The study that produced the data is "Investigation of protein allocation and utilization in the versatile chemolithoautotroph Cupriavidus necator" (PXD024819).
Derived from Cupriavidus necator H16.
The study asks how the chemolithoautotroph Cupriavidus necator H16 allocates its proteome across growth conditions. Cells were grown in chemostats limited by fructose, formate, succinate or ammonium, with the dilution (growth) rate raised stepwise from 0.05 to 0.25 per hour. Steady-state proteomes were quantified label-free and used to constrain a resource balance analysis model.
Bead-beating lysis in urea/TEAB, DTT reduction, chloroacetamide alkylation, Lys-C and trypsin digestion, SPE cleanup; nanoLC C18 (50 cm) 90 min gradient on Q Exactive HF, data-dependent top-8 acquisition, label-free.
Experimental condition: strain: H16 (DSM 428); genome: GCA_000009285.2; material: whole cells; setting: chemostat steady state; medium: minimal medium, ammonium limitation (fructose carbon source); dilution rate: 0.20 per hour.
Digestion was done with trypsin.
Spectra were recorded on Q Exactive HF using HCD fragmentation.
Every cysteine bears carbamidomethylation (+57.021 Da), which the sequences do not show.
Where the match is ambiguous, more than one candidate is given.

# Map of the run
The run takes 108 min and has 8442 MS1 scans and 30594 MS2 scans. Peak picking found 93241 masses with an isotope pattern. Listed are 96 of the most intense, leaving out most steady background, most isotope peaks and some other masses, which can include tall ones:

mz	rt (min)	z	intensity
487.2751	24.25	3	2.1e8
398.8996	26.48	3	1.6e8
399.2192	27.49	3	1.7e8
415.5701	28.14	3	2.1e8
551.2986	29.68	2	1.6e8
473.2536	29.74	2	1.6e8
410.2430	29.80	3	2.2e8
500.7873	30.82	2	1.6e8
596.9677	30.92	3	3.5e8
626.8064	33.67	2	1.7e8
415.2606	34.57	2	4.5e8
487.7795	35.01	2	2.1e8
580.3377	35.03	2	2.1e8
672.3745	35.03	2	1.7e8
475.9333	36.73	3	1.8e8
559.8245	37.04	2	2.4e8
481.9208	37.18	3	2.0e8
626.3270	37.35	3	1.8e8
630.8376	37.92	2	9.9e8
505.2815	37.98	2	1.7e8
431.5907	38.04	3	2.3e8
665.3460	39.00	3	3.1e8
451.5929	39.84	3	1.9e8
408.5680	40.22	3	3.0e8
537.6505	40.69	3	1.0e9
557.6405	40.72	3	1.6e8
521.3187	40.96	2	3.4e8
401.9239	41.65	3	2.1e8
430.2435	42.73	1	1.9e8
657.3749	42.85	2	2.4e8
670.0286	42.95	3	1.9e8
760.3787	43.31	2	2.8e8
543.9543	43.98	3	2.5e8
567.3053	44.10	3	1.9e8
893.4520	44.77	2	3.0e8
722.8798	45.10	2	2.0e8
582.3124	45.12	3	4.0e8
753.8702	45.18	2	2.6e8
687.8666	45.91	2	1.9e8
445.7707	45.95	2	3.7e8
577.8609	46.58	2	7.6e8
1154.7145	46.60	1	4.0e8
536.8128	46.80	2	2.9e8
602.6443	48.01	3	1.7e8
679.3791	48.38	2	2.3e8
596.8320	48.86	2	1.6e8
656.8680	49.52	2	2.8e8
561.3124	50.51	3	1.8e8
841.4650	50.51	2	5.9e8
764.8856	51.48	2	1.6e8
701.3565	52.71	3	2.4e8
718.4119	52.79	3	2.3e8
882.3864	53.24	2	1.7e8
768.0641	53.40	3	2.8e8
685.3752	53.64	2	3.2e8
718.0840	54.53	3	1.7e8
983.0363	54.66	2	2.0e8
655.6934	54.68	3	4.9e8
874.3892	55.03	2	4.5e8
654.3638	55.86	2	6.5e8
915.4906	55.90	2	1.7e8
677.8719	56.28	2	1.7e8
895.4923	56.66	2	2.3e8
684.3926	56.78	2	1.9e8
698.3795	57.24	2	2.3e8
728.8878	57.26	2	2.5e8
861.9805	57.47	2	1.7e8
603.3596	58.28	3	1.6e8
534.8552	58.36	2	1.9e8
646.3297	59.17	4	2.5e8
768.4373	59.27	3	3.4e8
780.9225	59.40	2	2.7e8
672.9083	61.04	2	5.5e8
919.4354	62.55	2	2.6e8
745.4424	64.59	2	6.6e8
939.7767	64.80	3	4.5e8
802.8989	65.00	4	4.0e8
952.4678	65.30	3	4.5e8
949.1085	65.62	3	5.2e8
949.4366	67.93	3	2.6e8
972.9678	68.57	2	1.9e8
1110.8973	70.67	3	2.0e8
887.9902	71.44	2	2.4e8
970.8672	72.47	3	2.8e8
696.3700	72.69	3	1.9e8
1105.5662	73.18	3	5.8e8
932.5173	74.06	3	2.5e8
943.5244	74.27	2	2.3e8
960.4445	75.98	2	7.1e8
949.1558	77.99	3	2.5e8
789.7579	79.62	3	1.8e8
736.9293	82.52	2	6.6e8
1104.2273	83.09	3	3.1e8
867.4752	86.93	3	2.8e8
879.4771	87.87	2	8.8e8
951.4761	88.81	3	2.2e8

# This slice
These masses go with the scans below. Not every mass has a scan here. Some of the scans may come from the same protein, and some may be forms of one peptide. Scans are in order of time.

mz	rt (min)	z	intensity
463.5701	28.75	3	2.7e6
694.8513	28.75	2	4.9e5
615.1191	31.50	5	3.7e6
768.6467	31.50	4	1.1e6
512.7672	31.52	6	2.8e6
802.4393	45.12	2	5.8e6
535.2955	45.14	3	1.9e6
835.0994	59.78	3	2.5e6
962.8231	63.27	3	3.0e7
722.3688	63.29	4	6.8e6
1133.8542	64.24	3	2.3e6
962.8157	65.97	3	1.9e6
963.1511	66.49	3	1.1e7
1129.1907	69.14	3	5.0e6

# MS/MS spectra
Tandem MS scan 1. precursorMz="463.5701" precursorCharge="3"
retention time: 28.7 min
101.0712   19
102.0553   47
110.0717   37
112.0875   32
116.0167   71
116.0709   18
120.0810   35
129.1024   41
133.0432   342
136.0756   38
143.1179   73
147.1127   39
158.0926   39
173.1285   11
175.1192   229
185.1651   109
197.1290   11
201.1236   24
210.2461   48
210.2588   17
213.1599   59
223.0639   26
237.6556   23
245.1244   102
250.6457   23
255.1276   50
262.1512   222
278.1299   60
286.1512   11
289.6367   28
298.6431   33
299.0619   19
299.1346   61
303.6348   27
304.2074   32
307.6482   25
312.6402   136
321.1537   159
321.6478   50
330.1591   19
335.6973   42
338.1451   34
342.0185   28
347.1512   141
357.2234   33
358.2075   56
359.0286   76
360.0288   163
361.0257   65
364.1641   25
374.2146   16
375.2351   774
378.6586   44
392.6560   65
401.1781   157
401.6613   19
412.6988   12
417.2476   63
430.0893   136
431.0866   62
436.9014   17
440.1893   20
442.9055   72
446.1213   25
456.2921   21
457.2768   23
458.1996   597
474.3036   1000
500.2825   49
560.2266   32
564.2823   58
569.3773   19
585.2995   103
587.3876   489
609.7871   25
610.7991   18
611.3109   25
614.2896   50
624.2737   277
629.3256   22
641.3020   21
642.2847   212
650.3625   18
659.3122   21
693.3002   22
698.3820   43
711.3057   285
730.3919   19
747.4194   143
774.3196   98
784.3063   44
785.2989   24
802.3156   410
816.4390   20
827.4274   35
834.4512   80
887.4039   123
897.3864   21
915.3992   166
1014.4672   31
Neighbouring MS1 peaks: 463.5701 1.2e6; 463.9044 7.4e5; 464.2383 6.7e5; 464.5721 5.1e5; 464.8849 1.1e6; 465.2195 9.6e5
Matches:
- REDGPSCLVLSR (confidence 0.99)
Peaks accounted for: y1 (175.1192); y2 (262.1512); y3 (375.2351); y4 (474.3036); y4(2+) (237.6556); y5 (587.3876); y6 (747.4194); y6(2+) (374.2146); y7 (834.4512); b2 (286.1512); b3 (401.1781); b4 (458.1996); b5(2+) (278.1299); b6 (642.2847); b6(2+) (321.6478); b7 (802.3156); b7(2+) (401.6613); b8 (915.3992); b9 (1014.4672); b10(2+) (564.2823); y1-NH3 (158.0926); y2-NH3 (245.1244); y3-H2O (357.2234); y3-NH3 (358.2075); y4-H2O (456.2921); y4-NH3 (457.2768); y5-H2O (569.3773); y6-NH3 (730.3919); y7-H2O (816.4390); b4-H2O (440.1893); b6-H2O (624.2737); b6-H2O(2+) (312.6402); b7-H2O (784.3063); b7-H2O(2+) (392.6560); b8-H2O (897.3864); a6 (614.2896); a7 (774.3196); a8 (887.4039); int LS-CO (173.1285); int LV-CO (185.1651); int LS (201.1236); int LV (213.1599); imm(E) (102.0553); imm(R-NH3) (112.0875); imm(C(cam)) (133.0432)

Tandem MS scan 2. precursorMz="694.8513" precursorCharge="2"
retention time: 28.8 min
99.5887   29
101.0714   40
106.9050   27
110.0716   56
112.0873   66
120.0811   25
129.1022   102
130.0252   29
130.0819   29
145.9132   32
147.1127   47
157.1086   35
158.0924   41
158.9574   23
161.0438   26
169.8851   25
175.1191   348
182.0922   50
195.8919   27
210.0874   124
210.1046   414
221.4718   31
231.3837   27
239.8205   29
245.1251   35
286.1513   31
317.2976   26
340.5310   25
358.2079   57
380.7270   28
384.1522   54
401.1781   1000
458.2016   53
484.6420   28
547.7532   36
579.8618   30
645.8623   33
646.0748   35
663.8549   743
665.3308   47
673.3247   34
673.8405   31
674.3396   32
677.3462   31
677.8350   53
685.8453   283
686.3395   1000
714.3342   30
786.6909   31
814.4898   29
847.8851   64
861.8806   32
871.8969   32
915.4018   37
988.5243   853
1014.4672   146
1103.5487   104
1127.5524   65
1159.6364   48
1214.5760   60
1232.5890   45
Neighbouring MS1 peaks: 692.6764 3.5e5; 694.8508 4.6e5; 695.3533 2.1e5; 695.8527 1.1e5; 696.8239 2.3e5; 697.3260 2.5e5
Same neutral mass as scan 1, in a different charge state and at about the same time. The peaks in common include that scan's b2, b3, b4, b8, b9 and y1.
Matches:
- REDGPSCLVLSR (confidence 0.99)
Peaks accounted for: y1 (175.1191); y9 (988.5243); y10 (1103.5487); y11 (1232.5890); b2 (286.1513); b3 (401.1781); b4 (458.2016); b8 (915.4018); b9 (1014.4672); b10 (1127.5524); b11 (1214.5760); y1-H2O (157.1086); y1-NH3 (158.0924); y2-NH3 (245.1251); y3-NH3 (358.2079); b3-NH3 (384.1522); prec-H2O(2+) (685.8453); prec-NH3(2+) (686.3395); imm(R-NH3) (112.0873)

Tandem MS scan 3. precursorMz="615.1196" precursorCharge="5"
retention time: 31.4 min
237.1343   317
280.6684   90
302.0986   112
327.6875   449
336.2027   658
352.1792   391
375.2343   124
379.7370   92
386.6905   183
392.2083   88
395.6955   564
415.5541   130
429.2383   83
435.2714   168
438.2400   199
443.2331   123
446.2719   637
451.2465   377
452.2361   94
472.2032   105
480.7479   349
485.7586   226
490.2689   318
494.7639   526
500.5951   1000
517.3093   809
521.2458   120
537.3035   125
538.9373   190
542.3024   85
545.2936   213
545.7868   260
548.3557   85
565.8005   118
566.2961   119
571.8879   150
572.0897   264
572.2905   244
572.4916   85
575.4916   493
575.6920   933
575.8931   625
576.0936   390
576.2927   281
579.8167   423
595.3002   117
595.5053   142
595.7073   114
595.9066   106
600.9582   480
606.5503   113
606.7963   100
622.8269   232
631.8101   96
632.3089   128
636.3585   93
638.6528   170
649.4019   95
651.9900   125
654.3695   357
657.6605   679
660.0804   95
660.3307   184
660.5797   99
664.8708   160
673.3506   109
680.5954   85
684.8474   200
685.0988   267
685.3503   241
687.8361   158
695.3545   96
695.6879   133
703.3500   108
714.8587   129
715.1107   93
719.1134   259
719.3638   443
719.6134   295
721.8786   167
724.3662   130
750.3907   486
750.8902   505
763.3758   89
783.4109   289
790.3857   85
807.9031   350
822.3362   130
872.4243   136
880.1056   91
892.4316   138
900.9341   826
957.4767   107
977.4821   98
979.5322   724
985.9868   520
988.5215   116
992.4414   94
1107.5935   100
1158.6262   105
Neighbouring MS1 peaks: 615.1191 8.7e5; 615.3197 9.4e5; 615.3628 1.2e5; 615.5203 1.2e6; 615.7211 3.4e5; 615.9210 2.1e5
Matches:
- VVHVLTHDSIGLGEDGPTHQPVEHAASLR (confidence 0.99)
Peaks accounted for: y3 (375.2343); y4 (446.2719); y5 (517.3093); y6 (654.3695); y6(2+) (327.6875); y7 (783.4109); y7(2+) (392.2083); y9 (979.5322); y9(2+) (490.2689); y10 (1107.5935); y11(2+) (622.8269); y11(3+) (415.5541); y12(2+) (673.3506); y13(2+) (721.8786); y14(2+) (750.3907); y14(3+) (500.5951); y15(2+) (807.9031); y15(3+) (538.9373); y16(2+) (872.4243); y17(2+) (900.9341); y17(3+) (600.9582); y18(2+) (957.4767); y18(3+) (638.6528); y19(2+) (985.9868); y19(3+) (657.6605); y20(3+) (695.3545); y21(3+) (724.3662); y27(5+) (575.4916); b3 (336.2027); b4 (435.2714); b5 (548.3557); b6 (649.4019); b8(2+) (451.2465); b9 (988.5215); b9(2+) (494.7639); b11 (1158.6262); b11(2+) (579.8167); b12(2+) (636.3585); b13(2+) (664.8708); b17(3+) (576.2927); y10-H2O(2+) (545.2936); y10-NH3(2+) (545.7868); y19-NH3(2+) (977.4821); b9-H2O(2+) (485.7586); b10-H2O(2+) (542.3024); int VH (237.1343); int GED (302.0986); y27(5+)+i (575.6920); y27(5+)+2i (575.8931); y27(5+)+3i (576.0936); y20(3+)+i (695.6879); y14(2+)+i (750.8902)

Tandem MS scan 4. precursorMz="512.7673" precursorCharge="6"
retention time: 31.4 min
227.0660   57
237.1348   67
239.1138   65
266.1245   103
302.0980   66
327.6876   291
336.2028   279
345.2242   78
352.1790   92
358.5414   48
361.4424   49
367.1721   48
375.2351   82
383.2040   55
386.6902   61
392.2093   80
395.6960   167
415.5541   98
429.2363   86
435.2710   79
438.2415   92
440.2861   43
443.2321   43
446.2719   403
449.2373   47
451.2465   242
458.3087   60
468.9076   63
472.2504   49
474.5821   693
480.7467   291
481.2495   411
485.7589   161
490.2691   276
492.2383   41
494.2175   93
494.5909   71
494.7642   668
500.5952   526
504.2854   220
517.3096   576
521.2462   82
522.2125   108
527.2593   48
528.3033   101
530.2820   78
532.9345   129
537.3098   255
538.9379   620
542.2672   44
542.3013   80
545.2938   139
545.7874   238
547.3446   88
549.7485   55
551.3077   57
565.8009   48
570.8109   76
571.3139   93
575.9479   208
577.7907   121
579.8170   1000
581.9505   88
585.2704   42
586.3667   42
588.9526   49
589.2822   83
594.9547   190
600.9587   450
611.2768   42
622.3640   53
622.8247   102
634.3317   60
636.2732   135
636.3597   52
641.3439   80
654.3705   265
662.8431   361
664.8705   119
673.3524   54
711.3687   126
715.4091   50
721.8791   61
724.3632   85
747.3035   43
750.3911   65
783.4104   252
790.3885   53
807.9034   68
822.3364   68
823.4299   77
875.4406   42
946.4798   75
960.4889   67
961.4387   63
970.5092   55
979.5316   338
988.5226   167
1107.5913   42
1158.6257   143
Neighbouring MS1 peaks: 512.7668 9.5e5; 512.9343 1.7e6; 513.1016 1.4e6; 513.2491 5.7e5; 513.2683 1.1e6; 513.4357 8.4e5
Same neutral mass as scan 3, at another charge and at about the same time. Shared peaks include scan 3's y12(2+), y13(2+), y14(2+), y14(3+), y15(2+), y15(3+), y17(3+) and y21(3+).
Matches:
- VVHVLTHDSIGLGEDGPTHQPVEHAASLR (confidence 0.99)
Peaks accounted for: y3 (375.2351); y4 (446.2719); y5 (517.3096); y6 (654.3705); y6(2+) (327.6876); y7 (783.4104); y7(2+) (392.2093); y9 (979.5316); y9(2+) (490.2691); y10 (1107.5913); y11(2+) (622.8247); y11(3+) (415.5541); y12(2+) (673.3524); y12(3+) (449.2373); y13(2+) (721.8791); y14(2+) (750.3911); y14(3+) (500.5952); y15(2+) (807.9034); y15(3+) (538.9379); y16(3+) (581.9505); y17(3+) (600.9587); y21(3+) (724.3632); b3 (336.2028); b4 (435.2710); b8(2+) (451.2465); b9 (988.5226); b9(2+) (494.7642); b10(2+) (551.3077); b11 (1158.6257); b11(2+) (579.8170); b12(2+) (636.3597); b13(2+) (664.8705); y7-H2O(2+) (383.2040); y10-H2O(2+) (545.2938); y10-NH3(2+) (545.7874); b9-H2O (970.5092); b9-H2O(2+) (485.7589); b10-H2O(2+) (542.3013); b11-H2O(2+) (570.8109); int VH (237.1348); int TH (239.1138); int HQ (266.1245); int GED (302.0980); int THQ (367.1721); b11-H2O(2+)+i (571.3139)

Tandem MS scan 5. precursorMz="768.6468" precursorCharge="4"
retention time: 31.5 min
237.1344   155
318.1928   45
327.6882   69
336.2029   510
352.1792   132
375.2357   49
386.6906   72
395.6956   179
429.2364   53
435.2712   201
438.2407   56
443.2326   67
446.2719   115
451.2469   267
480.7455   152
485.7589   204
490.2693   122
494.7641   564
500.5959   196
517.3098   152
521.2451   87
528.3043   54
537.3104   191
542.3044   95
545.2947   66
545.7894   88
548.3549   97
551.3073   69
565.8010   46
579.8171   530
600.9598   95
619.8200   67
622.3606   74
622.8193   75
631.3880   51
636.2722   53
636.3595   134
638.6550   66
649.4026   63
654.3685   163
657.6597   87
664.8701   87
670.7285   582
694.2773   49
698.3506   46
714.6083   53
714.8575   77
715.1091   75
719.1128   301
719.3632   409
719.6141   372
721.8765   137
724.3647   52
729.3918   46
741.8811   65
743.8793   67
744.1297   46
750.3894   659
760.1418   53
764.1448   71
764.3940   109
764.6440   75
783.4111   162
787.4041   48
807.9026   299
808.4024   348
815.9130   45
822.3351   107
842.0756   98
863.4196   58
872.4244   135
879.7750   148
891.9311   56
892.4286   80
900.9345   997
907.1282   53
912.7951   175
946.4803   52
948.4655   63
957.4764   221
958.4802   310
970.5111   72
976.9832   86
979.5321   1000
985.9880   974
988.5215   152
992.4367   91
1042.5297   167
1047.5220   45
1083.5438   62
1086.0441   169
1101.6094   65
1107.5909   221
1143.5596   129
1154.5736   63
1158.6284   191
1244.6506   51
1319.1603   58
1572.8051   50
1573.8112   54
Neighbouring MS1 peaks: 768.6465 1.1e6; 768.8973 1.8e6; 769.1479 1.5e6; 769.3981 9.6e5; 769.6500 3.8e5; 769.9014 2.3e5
Same neutral mass as scan 4, at another charge and at about the same time. Recurring here: that scan's y9(2+), y10, y13(2+), y14(2+), y14(3+), y15(2+), y17(3+) and y21(3+).
Matches:
- VVHVLTHDSIGLGEDGPTHQPVEHAASLR (confidence 0.99)
Peaks accounted for: y3 (375.2357); y4 (446.2719); y5 (517.3098); y6 (654.3685); y6(2+) (327.6882); y7 (783.4111); y9 (979.5321); y9(2+) (490.2693); y10 (1107.5909); y11 (1244.6506); y13(2+) (721.8765); y14(2+) (750.3894); y14(3+) (500.5959); y15(2+) (807.9026); y16(2+) (872.4244); y17(2+) (900.9345); y17(3+) (600.9598); y18(2+) (957.4764); y18(3+) (638.6550); y19(2+) (985.9880); y19(3+) (657.6597); y20(2+) (1042.5297); y21(2+) (1086.0441); y21(3+) (724.3647); y22(2+) (1143.5596); y23(3+) (808.4024); y24(3+) (842.0756); y25(2+) (1319.1603); y25(3+) (879.7750); y26(3+) (912.7951); y27(3+) (958.4802); y27(4+) (719.1128); y28(4+) (743.8793); b3 (336.2029); b4 (435.2712); b5 (548.3549); b6 (649.4026); b8(2+) (451.2469); b9 (988.5215); b9(2+) (494.7641); b10 (1101.6094); b10(2+) (551.3073); b11 (1158.6284); b11(2+) (579.8171); b12(2+) (636.3595); b13(2+) (664.8701); b14(2+) (729.3918); b15 (1572.8051); b20(3+) (698.3506); y10-H2O(2+) (545.2947); y10-NH3(2+) (545.7894); y14-NH3(2+) (741.8811); y16-H2O(2+) (863.4196); y17-H2O(2+) (891.9311); y17-NH3(2+) (892.4286); y18-H2O(2+) (948.4655); y19-H2O(2+) (976.9832); b3-H2O (318.1928); b6-H2O (631.3880); b9-H2O (970.5111); b9-H2O(2+) (485.7589); b10-H2O(2+) (542.3044); prec-H2O(4+) (764.1448); prec-NH3(4+) (764.3940); int VH (237.1344); y27(4+)+i (719.3632); y27(4+)+2i (719.6141); y28(4+)+i (744.1297); prec-NH3(4+)+i (764.6440); b15+i (1573.8112)

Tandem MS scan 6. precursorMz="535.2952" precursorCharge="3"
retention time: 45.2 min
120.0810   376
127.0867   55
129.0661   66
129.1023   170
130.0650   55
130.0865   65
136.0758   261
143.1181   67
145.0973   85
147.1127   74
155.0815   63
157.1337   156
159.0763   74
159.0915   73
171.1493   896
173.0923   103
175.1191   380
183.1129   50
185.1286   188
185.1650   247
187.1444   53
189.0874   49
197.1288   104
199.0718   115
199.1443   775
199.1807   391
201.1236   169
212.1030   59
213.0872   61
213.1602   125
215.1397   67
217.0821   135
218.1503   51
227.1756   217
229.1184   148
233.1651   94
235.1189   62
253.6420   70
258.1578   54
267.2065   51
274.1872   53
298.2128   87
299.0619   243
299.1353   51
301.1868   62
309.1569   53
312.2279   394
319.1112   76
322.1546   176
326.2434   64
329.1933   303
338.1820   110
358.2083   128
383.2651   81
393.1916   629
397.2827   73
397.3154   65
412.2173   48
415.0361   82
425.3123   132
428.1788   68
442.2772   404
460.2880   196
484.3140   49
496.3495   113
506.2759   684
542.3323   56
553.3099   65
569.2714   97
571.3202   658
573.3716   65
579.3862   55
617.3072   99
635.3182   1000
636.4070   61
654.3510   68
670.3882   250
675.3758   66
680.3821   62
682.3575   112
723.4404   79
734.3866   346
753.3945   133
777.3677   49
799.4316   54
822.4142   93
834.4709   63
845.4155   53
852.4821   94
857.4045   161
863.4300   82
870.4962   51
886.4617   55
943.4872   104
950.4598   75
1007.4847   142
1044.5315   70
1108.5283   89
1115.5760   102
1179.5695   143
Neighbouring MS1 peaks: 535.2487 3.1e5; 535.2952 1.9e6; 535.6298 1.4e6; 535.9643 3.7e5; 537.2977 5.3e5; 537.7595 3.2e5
Matches:
- VVLIATGSEVEIAM[+15.9949]R (confidence 0.99)
Peaks accounted for: y1 (175.1191); y2 (322.1546); y3 (393.1916); y4 (506.2759); y4(2+) (253.6420); y5 (635.3182); y6 (734.3866); y7 (863.4300); y8 (950.4598); y9 (1007.4847); y10 (1108.5283); y11 (1179.5695); b2 (199.1443); b3 (312.2279); b4 (425.3123); b5 (496.3495); b9 (870.4962); y2-CH4SO (258.1578); y3-CH4SO (329.1933); y4-CH4SO (442.2772); y5-CH4SO (571.3202); y5-H2O (617.3072); y5-H2O(2+) (309.1569); y6-CH4SO (670.3882); y7-CH4SO (799.4316); y7-H2O (845.4155); y8-CH4SO (886.4617); y9-CH4SO (943.4872); y10-CH4SO (1044.5315); y11-CH4SO (1115.5760); b6-H2O (579.3862); b7-H2O (636.4070); b8-H2O (723.4404); b9-H2O (852.4821); a2 (171.1493); a4 (397.3154); int AT-CO (145.0973); int AT-H2O (155.0815); int IA-CO (157.1337); int TG (159.0763); int AT (173.0923); int IA (185.1286); int VL-CO (185.1650); int SE-CO (189.0874); int SE-H2O (199.0718); int LI-CO (199.1807); int EV-CO (201.1236); int VL (213.1602); int SE (217.0821); int LI (227.1756); int EV (229.1184); int LIA (298.2128); int VLI (326.2434); int VLIA (397.2827)

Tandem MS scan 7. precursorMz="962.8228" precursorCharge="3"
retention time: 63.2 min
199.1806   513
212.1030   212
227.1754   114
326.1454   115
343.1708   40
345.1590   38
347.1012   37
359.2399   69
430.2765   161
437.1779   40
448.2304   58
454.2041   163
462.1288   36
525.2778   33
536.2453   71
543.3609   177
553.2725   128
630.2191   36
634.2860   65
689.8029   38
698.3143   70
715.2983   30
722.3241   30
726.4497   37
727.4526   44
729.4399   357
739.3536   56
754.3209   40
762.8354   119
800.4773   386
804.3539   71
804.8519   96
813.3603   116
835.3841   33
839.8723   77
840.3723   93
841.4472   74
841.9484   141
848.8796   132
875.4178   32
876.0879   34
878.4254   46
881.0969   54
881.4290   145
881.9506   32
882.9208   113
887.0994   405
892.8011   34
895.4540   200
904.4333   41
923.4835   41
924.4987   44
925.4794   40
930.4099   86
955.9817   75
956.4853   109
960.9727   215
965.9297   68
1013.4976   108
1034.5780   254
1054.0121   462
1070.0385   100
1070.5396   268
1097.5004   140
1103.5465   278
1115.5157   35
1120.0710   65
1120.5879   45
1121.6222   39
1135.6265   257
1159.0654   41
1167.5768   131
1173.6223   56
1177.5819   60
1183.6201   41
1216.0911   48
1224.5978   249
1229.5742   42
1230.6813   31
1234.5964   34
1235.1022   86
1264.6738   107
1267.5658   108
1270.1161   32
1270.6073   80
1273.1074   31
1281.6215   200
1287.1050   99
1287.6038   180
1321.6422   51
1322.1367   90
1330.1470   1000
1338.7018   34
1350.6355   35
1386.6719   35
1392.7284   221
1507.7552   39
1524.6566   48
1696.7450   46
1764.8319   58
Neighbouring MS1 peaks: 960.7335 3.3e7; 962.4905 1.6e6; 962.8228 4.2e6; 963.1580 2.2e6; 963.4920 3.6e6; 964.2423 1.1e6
Matches:
- LIPNNQVWRPCDGAETAYAWLAALR as its M+1 isotope (confidence 0.99)
Peaks accounted for: y3 (359.2399); y4 (430.2765); y5 (543.3609); y6 (729.4399); y7 (800.4773); y9 (1034.5780); y10 (1135.6265); y11 (1264.6738); y13 (1392.7284); y14 (1507.7552); y16 (1764.8319); y16(2+) (882.9208); y17(2+) (960.9727); y18(2+) (1054.0121); y19(2+) (1103.5465); y20(2+) (1167.5768); y21(2+) (1224.5978); y22(2+) (1281.6215); y23(2+) (1330.1470); y23(3+) (887.0994); b2 (227.1754); b9 (1121.6222); y20-NH3(2+) (1159.0654); y21-NH3(2+) (1216.0911); y22-NH3(2+) (1273.1074); y23-NH3(2+) (1321.6422); a2 (199.1806); prec-H2O(3+) (956.4853); int PN (212.1030); int PNN (326.1454); int PNNQ (454.2041); int PNNQV (553.2725); int PCDGAE (630.2191); int PNNQVW (739.3536); y23-NH3(2+)+i (1322.1367)

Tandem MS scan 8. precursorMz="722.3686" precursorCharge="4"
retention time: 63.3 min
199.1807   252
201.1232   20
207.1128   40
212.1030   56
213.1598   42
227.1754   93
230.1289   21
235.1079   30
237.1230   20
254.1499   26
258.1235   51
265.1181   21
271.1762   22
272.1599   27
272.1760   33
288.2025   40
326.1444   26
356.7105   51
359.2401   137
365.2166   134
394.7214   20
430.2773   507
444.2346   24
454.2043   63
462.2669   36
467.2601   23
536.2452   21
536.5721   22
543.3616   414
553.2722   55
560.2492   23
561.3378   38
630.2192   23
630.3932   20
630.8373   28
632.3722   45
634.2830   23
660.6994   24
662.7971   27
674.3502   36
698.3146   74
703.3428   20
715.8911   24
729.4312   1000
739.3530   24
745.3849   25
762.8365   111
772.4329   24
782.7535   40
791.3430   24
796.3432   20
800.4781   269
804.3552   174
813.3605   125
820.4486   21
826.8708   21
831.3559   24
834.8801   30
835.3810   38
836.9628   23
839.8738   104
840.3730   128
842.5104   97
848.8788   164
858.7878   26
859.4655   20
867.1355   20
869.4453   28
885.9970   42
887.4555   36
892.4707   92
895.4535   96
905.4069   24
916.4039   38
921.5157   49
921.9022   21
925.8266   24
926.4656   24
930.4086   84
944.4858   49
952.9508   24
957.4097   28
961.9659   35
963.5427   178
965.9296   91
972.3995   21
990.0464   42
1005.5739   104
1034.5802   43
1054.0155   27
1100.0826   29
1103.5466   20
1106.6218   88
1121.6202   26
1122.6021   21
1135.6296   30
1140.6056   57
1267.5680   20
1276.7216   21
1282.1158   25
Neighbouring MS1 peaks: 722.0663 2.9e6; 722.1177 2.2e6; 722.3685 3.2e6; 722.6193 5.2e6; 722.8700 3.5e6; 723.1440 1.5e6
Matches:
- LIPNNQVWRPCDGAETAYAWLAALR as its M+1 isotope (confidence 0.98)
Peaks accounted for: y2 (288.2025); y3 (359.2401); y4 (430.2773); y5 (543.3616); y7 (800.4781); y8 (963.5427); y9 (1034.5802); y10 (1135.6296); y18(2+) (1054.0155); y19(2+) (1103.5466); b2 (227.1754); b9 (1121.6202); b17(2+) (961.9659); y2-NH3 (271.1762); y6-NH3(2+) (356.7105); b17-H2O(2+) (952.9508); a2 (199.1807); int AY-CO (207.1128); int PN (212.1030); int AW-CO (230.1289); int AY (235.1079); int AW (258.1235); int PNN (326.1444); int PNNQ (454.2043); int PNNQV (553.2722); int PCDGAE (630.2192); int PNNQVW (739.3530)

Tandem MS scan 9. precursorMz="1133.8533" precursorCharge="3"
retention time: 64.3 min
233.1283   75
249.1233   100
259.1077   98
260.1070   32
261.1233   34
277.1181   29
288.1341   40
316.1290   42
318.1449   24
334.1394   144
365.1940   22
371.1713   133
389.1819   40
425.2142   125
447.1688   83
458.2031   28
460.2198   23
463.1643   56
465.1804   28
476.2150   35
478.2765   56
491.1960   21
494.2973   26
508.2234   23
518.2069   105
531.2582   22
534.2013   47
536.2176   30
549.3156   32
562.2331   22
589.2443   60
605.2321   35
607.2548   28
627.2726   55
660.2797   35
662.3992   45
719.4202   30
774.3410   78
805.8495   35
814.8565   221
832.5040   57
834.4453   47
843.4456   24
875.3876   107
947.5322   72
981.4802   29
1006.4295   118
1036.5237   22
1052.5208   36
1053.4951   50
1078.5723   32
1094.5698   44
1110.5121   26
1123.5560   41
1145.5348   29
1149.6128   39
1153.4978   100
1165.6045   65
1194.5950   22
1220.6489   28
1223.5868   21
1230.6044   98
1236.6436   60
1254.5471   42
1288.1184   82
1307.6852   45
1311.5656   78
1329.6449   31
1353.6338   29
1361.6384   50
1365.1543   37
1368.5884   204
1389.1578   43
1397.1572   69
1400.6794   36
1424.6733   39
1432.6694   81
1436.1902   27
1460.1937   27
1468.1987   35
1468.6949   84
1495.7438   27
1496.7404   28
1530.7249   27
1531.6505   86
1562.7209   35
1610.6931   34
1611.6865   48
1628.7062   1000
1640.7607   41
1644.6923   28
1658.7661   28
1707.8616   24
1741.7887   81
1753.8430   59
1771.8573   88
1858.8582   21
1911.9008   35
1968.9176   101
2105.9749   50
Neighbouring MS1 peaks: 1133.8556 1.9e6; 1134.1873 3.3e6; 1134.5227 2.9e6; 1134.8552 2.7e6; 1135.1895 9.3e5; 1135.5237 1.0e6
Matches:
- EFGMAAAM[+15.9949]N[+0.9840]GIALHGGLIPYGGTFMTFSDYSR (confidence 0.99)
Peaks accounted for: y3 (425.2142); y5 (627.2726); y6 (774.3410); y7 (875.3876); y8 (1006.4295); y9 (1153.4978); y10 (1254.5471); y11 (1311.5656); y12 (1368.5884); y13 (1531.6505); y14 (1628.7062); y14(2+) (814.8565); y15 (1741.7887); y17 (1911.9008); y18 (1968.9176); y19 (2105.9749); y19(2+) (1053.4951); y23(2+) (1230.6044); y24(2+) (1288.1184); y25(2+) (1361.6384); y26(2+) (1397.1572); y27(2+) (1432.6694); y28(2+) (1468.1987); b2 (277.1181); b3 (334.1394); b4 (465.1804); b5 (536.2176); b6 (607.2548); b17 (1658.7661); b18 (1771.8573); y14-H2O (1610.6931); y14-NH3 (1611.6865); y14-H2O(2+) (805.8495); y25-CH4SO(2+) (1329.6449); y26-CH4SO(2+) (1365.1543); y27-CH4SO(2+) (1400.6794); y28-CH4SO(2+) (1436.1902); b2-H2O (259.1077); b3-H2O (316.1290); b4-H2O (447.1688); b5-H2O (518.2069); b6-H2O (589.2443); b7-H2O (660.2797); b17-H2O (1640.7607); b18-CH4SO (1707.8616); b18-H2O (1753.8430); a2 (249.1233); a5 (508.2234); int PY-CO (233.1283); int GMA (260.1070); int PY (261.1233); int PYG (318.1449); int LHGG (365.1940); int PYGGT (476.2150); y28(2+)+i (1468.6949)

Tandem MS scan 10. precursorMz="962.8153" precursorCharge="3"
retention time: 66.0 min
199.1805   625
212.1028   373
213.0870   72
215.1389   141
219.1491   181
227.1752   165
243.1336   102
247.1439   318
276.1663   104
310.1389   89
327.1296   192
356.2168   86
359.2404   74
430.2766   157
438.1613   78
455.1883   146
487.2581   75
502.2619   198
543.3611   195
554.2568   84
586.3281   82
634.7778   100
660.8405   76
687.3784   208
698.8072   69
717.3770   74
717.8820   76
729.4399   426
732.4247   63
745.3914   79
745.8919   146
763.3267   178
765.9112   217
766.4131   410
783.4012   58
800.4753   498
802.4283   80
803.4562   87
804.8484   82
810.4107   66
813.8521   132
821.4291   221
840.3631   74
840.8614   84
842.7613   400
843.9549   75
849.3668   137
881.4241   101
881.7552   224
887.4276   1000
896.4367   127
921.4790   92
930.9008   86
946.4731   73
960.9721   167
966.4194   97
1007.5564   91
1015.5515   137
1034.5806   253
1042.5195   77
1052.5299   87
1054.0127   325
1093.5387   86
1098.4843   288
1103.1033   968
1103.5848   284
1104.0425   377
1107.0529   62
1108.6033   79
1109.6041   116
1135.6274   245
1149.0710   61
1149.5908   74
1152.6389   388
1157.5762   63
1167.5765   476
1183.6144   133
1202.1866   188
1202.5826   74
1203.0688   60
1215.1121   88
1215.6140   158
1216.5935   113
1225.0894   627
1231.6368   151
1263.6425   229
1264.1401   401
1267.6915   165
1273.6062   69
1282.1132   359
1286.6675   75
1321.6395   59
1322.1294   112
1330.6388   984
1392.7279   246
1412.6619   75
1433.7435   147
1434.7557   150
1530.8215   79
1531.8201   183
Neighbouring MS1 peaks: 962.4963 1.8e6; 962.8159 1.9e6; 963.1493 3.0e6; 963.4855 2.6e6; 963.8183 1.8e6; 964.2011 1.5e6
Matches:
- LIPNN[+0.9840]QVWRPCDGAETAYAWLAALR (confidence 0.95)
Peaks accounted for: y3 (359.2404); y4 (430.2766); y5 (543.3611); y6 (729.4399); y7 (800.4753); y9 (1034.5806); y10 (1135.6274); y13 (1392.7279); y17(2+) (960.9721); y18(2+) (1054.0127); y20(2+) (1167.5765); y21(2+) (1225.0894); y22(2+) (1282.1132); y23(2+) (1330.6388); y23(3+) (887.4276); b2 (227.1752); y22-NH3(2+) (1273.6062); y23-H2O(2+) (1321.6395); y23-NH3(2+) (1322.1294); a2 (199.1805); int PNN[+0.9840] (327.1296); int PNN[+0.9840]Q (455.1883); int PNN[+0.9840]QV (554.2568)

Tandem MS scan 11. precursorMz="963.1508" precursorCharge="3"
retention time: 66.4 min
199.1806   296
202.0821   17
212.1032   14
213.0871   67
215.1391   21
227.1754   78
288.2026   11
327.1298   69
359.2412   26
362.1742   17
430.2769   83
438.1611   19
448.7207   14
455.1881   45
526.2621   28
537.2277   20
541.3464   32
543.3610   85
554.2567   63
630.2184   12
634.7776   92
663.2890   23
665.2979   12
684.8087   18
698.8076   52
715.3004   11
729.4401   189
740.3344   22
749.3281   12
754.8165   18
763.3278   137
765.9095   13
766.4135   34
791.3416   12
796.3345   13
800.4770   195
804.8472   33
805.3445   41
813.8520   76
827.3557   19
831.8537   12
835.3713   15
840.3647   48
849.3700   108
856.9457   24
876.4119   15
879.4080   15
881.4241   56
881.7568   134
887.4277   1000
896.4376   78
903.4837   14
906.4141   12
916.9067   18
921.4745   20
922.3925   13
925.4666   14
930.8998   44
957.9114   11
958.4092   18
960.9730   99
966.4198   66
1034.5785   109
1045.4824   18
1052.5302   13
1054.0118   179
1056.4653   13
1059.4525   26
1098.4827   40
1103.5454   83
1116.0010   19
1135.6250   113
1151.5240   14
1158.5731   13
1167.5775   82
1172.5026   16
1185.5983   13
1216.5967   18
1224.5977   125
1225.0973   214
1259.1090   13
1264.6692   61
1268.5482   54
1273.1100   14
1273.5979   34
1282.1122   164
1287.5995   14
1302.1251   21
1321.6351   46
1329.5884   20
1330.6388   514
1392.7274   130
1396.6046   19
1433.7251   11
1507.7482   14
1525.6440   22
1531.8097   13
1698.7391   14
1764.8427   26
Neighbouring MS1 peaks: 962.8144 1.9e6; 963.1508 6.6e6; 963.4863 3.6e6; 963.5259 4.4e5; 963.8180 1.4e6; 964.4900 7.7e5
Matches:
- LIPN[+0.9840]NQVWRPCDGAETAYAWLAALR as its M+1 isotope (confidence 0.65)
- LIPNN[+0.9840]QVWRPCDGAETAYAWLAALR as its M+1 isotope (confidence 0.20)
Fragments explained for the first candidate: y2 (288.2026); y3 (359.2412); y4 (430.2769); y5 (543.3610); y6 (729.4401); y7 (800.4770); y9 (1034.5785); y10 (1135.6250); y11 (1264.6692); y13 (1392.7274); y14 (1507.7482); y16 (1764.8427); y17(2+) (960.9730); y18(2+) (1054.0118); y19(2+) (1103.5454); y20(2+) (1167.5775); y21(2+) (1224.5977); y22(2+) (1282.1122); y23(2+) (1330.6388); y23(3+) (887.4277); b2 (227.1754); b15(2+) (876.4119); y20-H2O(2+) (1158.5731); y22-H2O(2+) (1273.1100); y22-NH3(2+) (1273.5979); y23-H2O(2+) (1321.6351); a2 (199.1806); int PN[+0.9840] (213.0871); int PN[+0.9840]N (327.1298); int PN[+0.9840]NQ (455.1881); int PN[+0.9840]NQV (554.2567); int PCDGAE (630.2184); int PN[+0.9840]NQVW (740.3344); y21(2+)+i (1225.0973)

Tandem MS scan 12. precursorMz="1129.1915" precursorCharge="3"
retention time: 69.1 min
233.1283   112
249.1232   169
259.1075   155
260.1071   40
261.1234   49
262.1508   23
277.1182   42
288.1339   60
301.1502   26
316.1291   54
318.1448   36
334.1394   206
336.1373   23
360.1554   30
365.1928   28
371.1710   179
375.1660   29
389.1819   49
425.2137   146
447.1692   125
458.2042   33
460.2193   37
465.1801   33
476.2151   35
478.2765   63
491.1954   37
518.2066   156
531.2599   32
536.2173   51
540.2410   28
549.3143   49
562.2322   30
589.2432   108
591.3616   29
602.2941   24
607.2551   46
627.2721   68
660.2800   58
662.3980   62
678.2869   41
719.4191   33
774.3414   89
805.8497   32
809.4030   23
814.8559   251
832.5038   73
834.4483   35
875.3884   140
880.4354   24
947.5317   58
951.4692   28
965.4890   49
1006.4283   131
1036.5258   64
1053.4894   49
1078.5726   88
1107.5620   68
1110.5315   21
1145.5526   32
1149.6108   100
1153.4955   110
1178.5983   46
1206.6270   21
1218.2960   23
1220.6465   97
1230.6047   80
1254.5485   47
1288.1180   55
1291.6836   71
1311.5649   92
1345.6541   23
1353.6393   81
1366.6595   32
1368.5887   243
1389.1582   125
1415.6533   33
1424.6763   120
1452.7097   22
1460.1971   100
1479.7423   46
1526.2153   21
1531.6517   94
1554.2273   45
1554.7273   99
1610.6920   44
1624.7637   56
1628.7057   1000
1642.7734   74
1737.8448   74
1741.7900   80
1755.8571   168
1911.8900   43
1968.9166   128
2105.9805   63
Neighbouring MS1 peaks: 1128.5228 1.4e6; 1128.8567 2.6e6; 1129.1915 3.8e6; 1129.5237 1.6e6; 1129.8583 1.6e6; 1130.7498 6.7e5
Matches:
- EFGMAAAMN[+0.9840]GIALHGGLIPYGGTFMTFSDYSR as its M+2 isotope (confidence 0.90)
Peaks accounted for: y2 (262.1508); y3 (425.2137); y4 (540.2410); y5 (627.2721); y6 (774.3414); y7 (875.3884); y8 (1006.4283); y9 (1153.4955); y10 (1254.5485); y11 (1311.5649); y12 (1368.5887); y13 (1531.6517); y14 (1628.7057); y14(2+) (814.8559); y15 (1741.7900); y17 (1911.8900); y18 (1968.9166); y19 (2105.9805); y19(2+) (1053.4894); y21(2+) (1145.5526); y23(2+) (1230.6047); y24(2+) (1288.1180); y25(2+) (1353.6393); y26(2+) (1389.1582); y27(2+) (1424.6763); y28(2+) (1460.1971); y30(2+) (1554.2273); b2 (277.1182); b3 (334.1394); b4 (465.1801); b5 (536.2173); b6 (607.2551); b7 (678.2869); b14 (1415.6533); b17 (1642.7734); b18 (1755.8571); y14-H2O (1610.6920); y14-H2O(2+) (805.8497); b2-H2O (259.1075); b3-H2O (316.1291); b4-H2O (447.1692); b5-H2O (518.2066); b6-H2O (589.2432); b7-H2O (660.2800); b17-H2O (1624.7637); b18-H2O (1737.8448); a2 (249.1232); int PY-CO (233.1283); int GMA (260.1071); int PY (261.1234); int PYG (318.1448); int FGM (336.1373); int LHGG (365.1928); int PYGG (375.1660); int PYGGT (476.2151); y30(2+)+i (1554.7273)

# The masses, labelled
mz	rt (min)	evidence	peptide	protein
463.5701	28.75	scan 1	REDGPSCLVLSR	cbbTC
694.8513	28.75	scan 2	REDGPSCLVLSR	cbbTC
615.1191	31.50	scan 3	VVHVLTHDSIGLGEDGPTHQPVEHAASLR	cbbTC (or a close relative)
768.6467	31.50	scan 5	VVHVLTHDSIGLGEDGPTHQPVEHAASLR	cbbTC (or a close relative)
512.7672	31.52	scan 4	VVHVLTHDSIGLGEDGPTHQPVEHAASLR	cbbTC (or a close relative)
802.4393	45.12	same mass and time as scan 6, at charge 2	VVLIATGSEVEIAM[+15.9949]R	cbbTC
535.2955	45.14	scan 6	VVLIATGSEVEIAM[+15.9949]R	cbbTC
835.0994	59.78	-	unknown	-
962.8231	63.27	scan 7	LIPNNQVWRPCDGAETAYAWLAALR as its M+1 isotope	cbbTC
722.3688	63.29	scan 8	LIPNNQVWRPCDGAETAYAWLAALR as its M+1 isotope	cbbTC
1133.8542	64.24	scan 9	EFGMAAAM[+15.9949]N[+0.9840]GIALHGGLIPYGGTFMTFSDYSR	cbbTC
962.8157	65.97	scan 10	LIPNN[+0.9840]QVWRPCDGAETAYAWLAALR	cbbTC
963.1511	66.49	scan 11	LIPN[+0.9840]NQVWRPCDGAETAYAWLAALR as its M+1 isotope (uncertain)	cbbTC
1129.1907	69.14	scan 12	EFGMAAAMN[+0.9840]GIALHGGLIPYGGTFMTFSDYSR as its M+2 isotope	cbbTC

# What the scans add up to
- Scans 1, 2, 3, 4, 5, 6, 7, 8, 9, 10, 11 and 12: 5 peptides of Transketolase, chromosomal (cbbTC, P21725). These scans cover residues 417-448, 461-526 and 557-571 of its 670 residues. 1 of the peptides could also come from a close relative.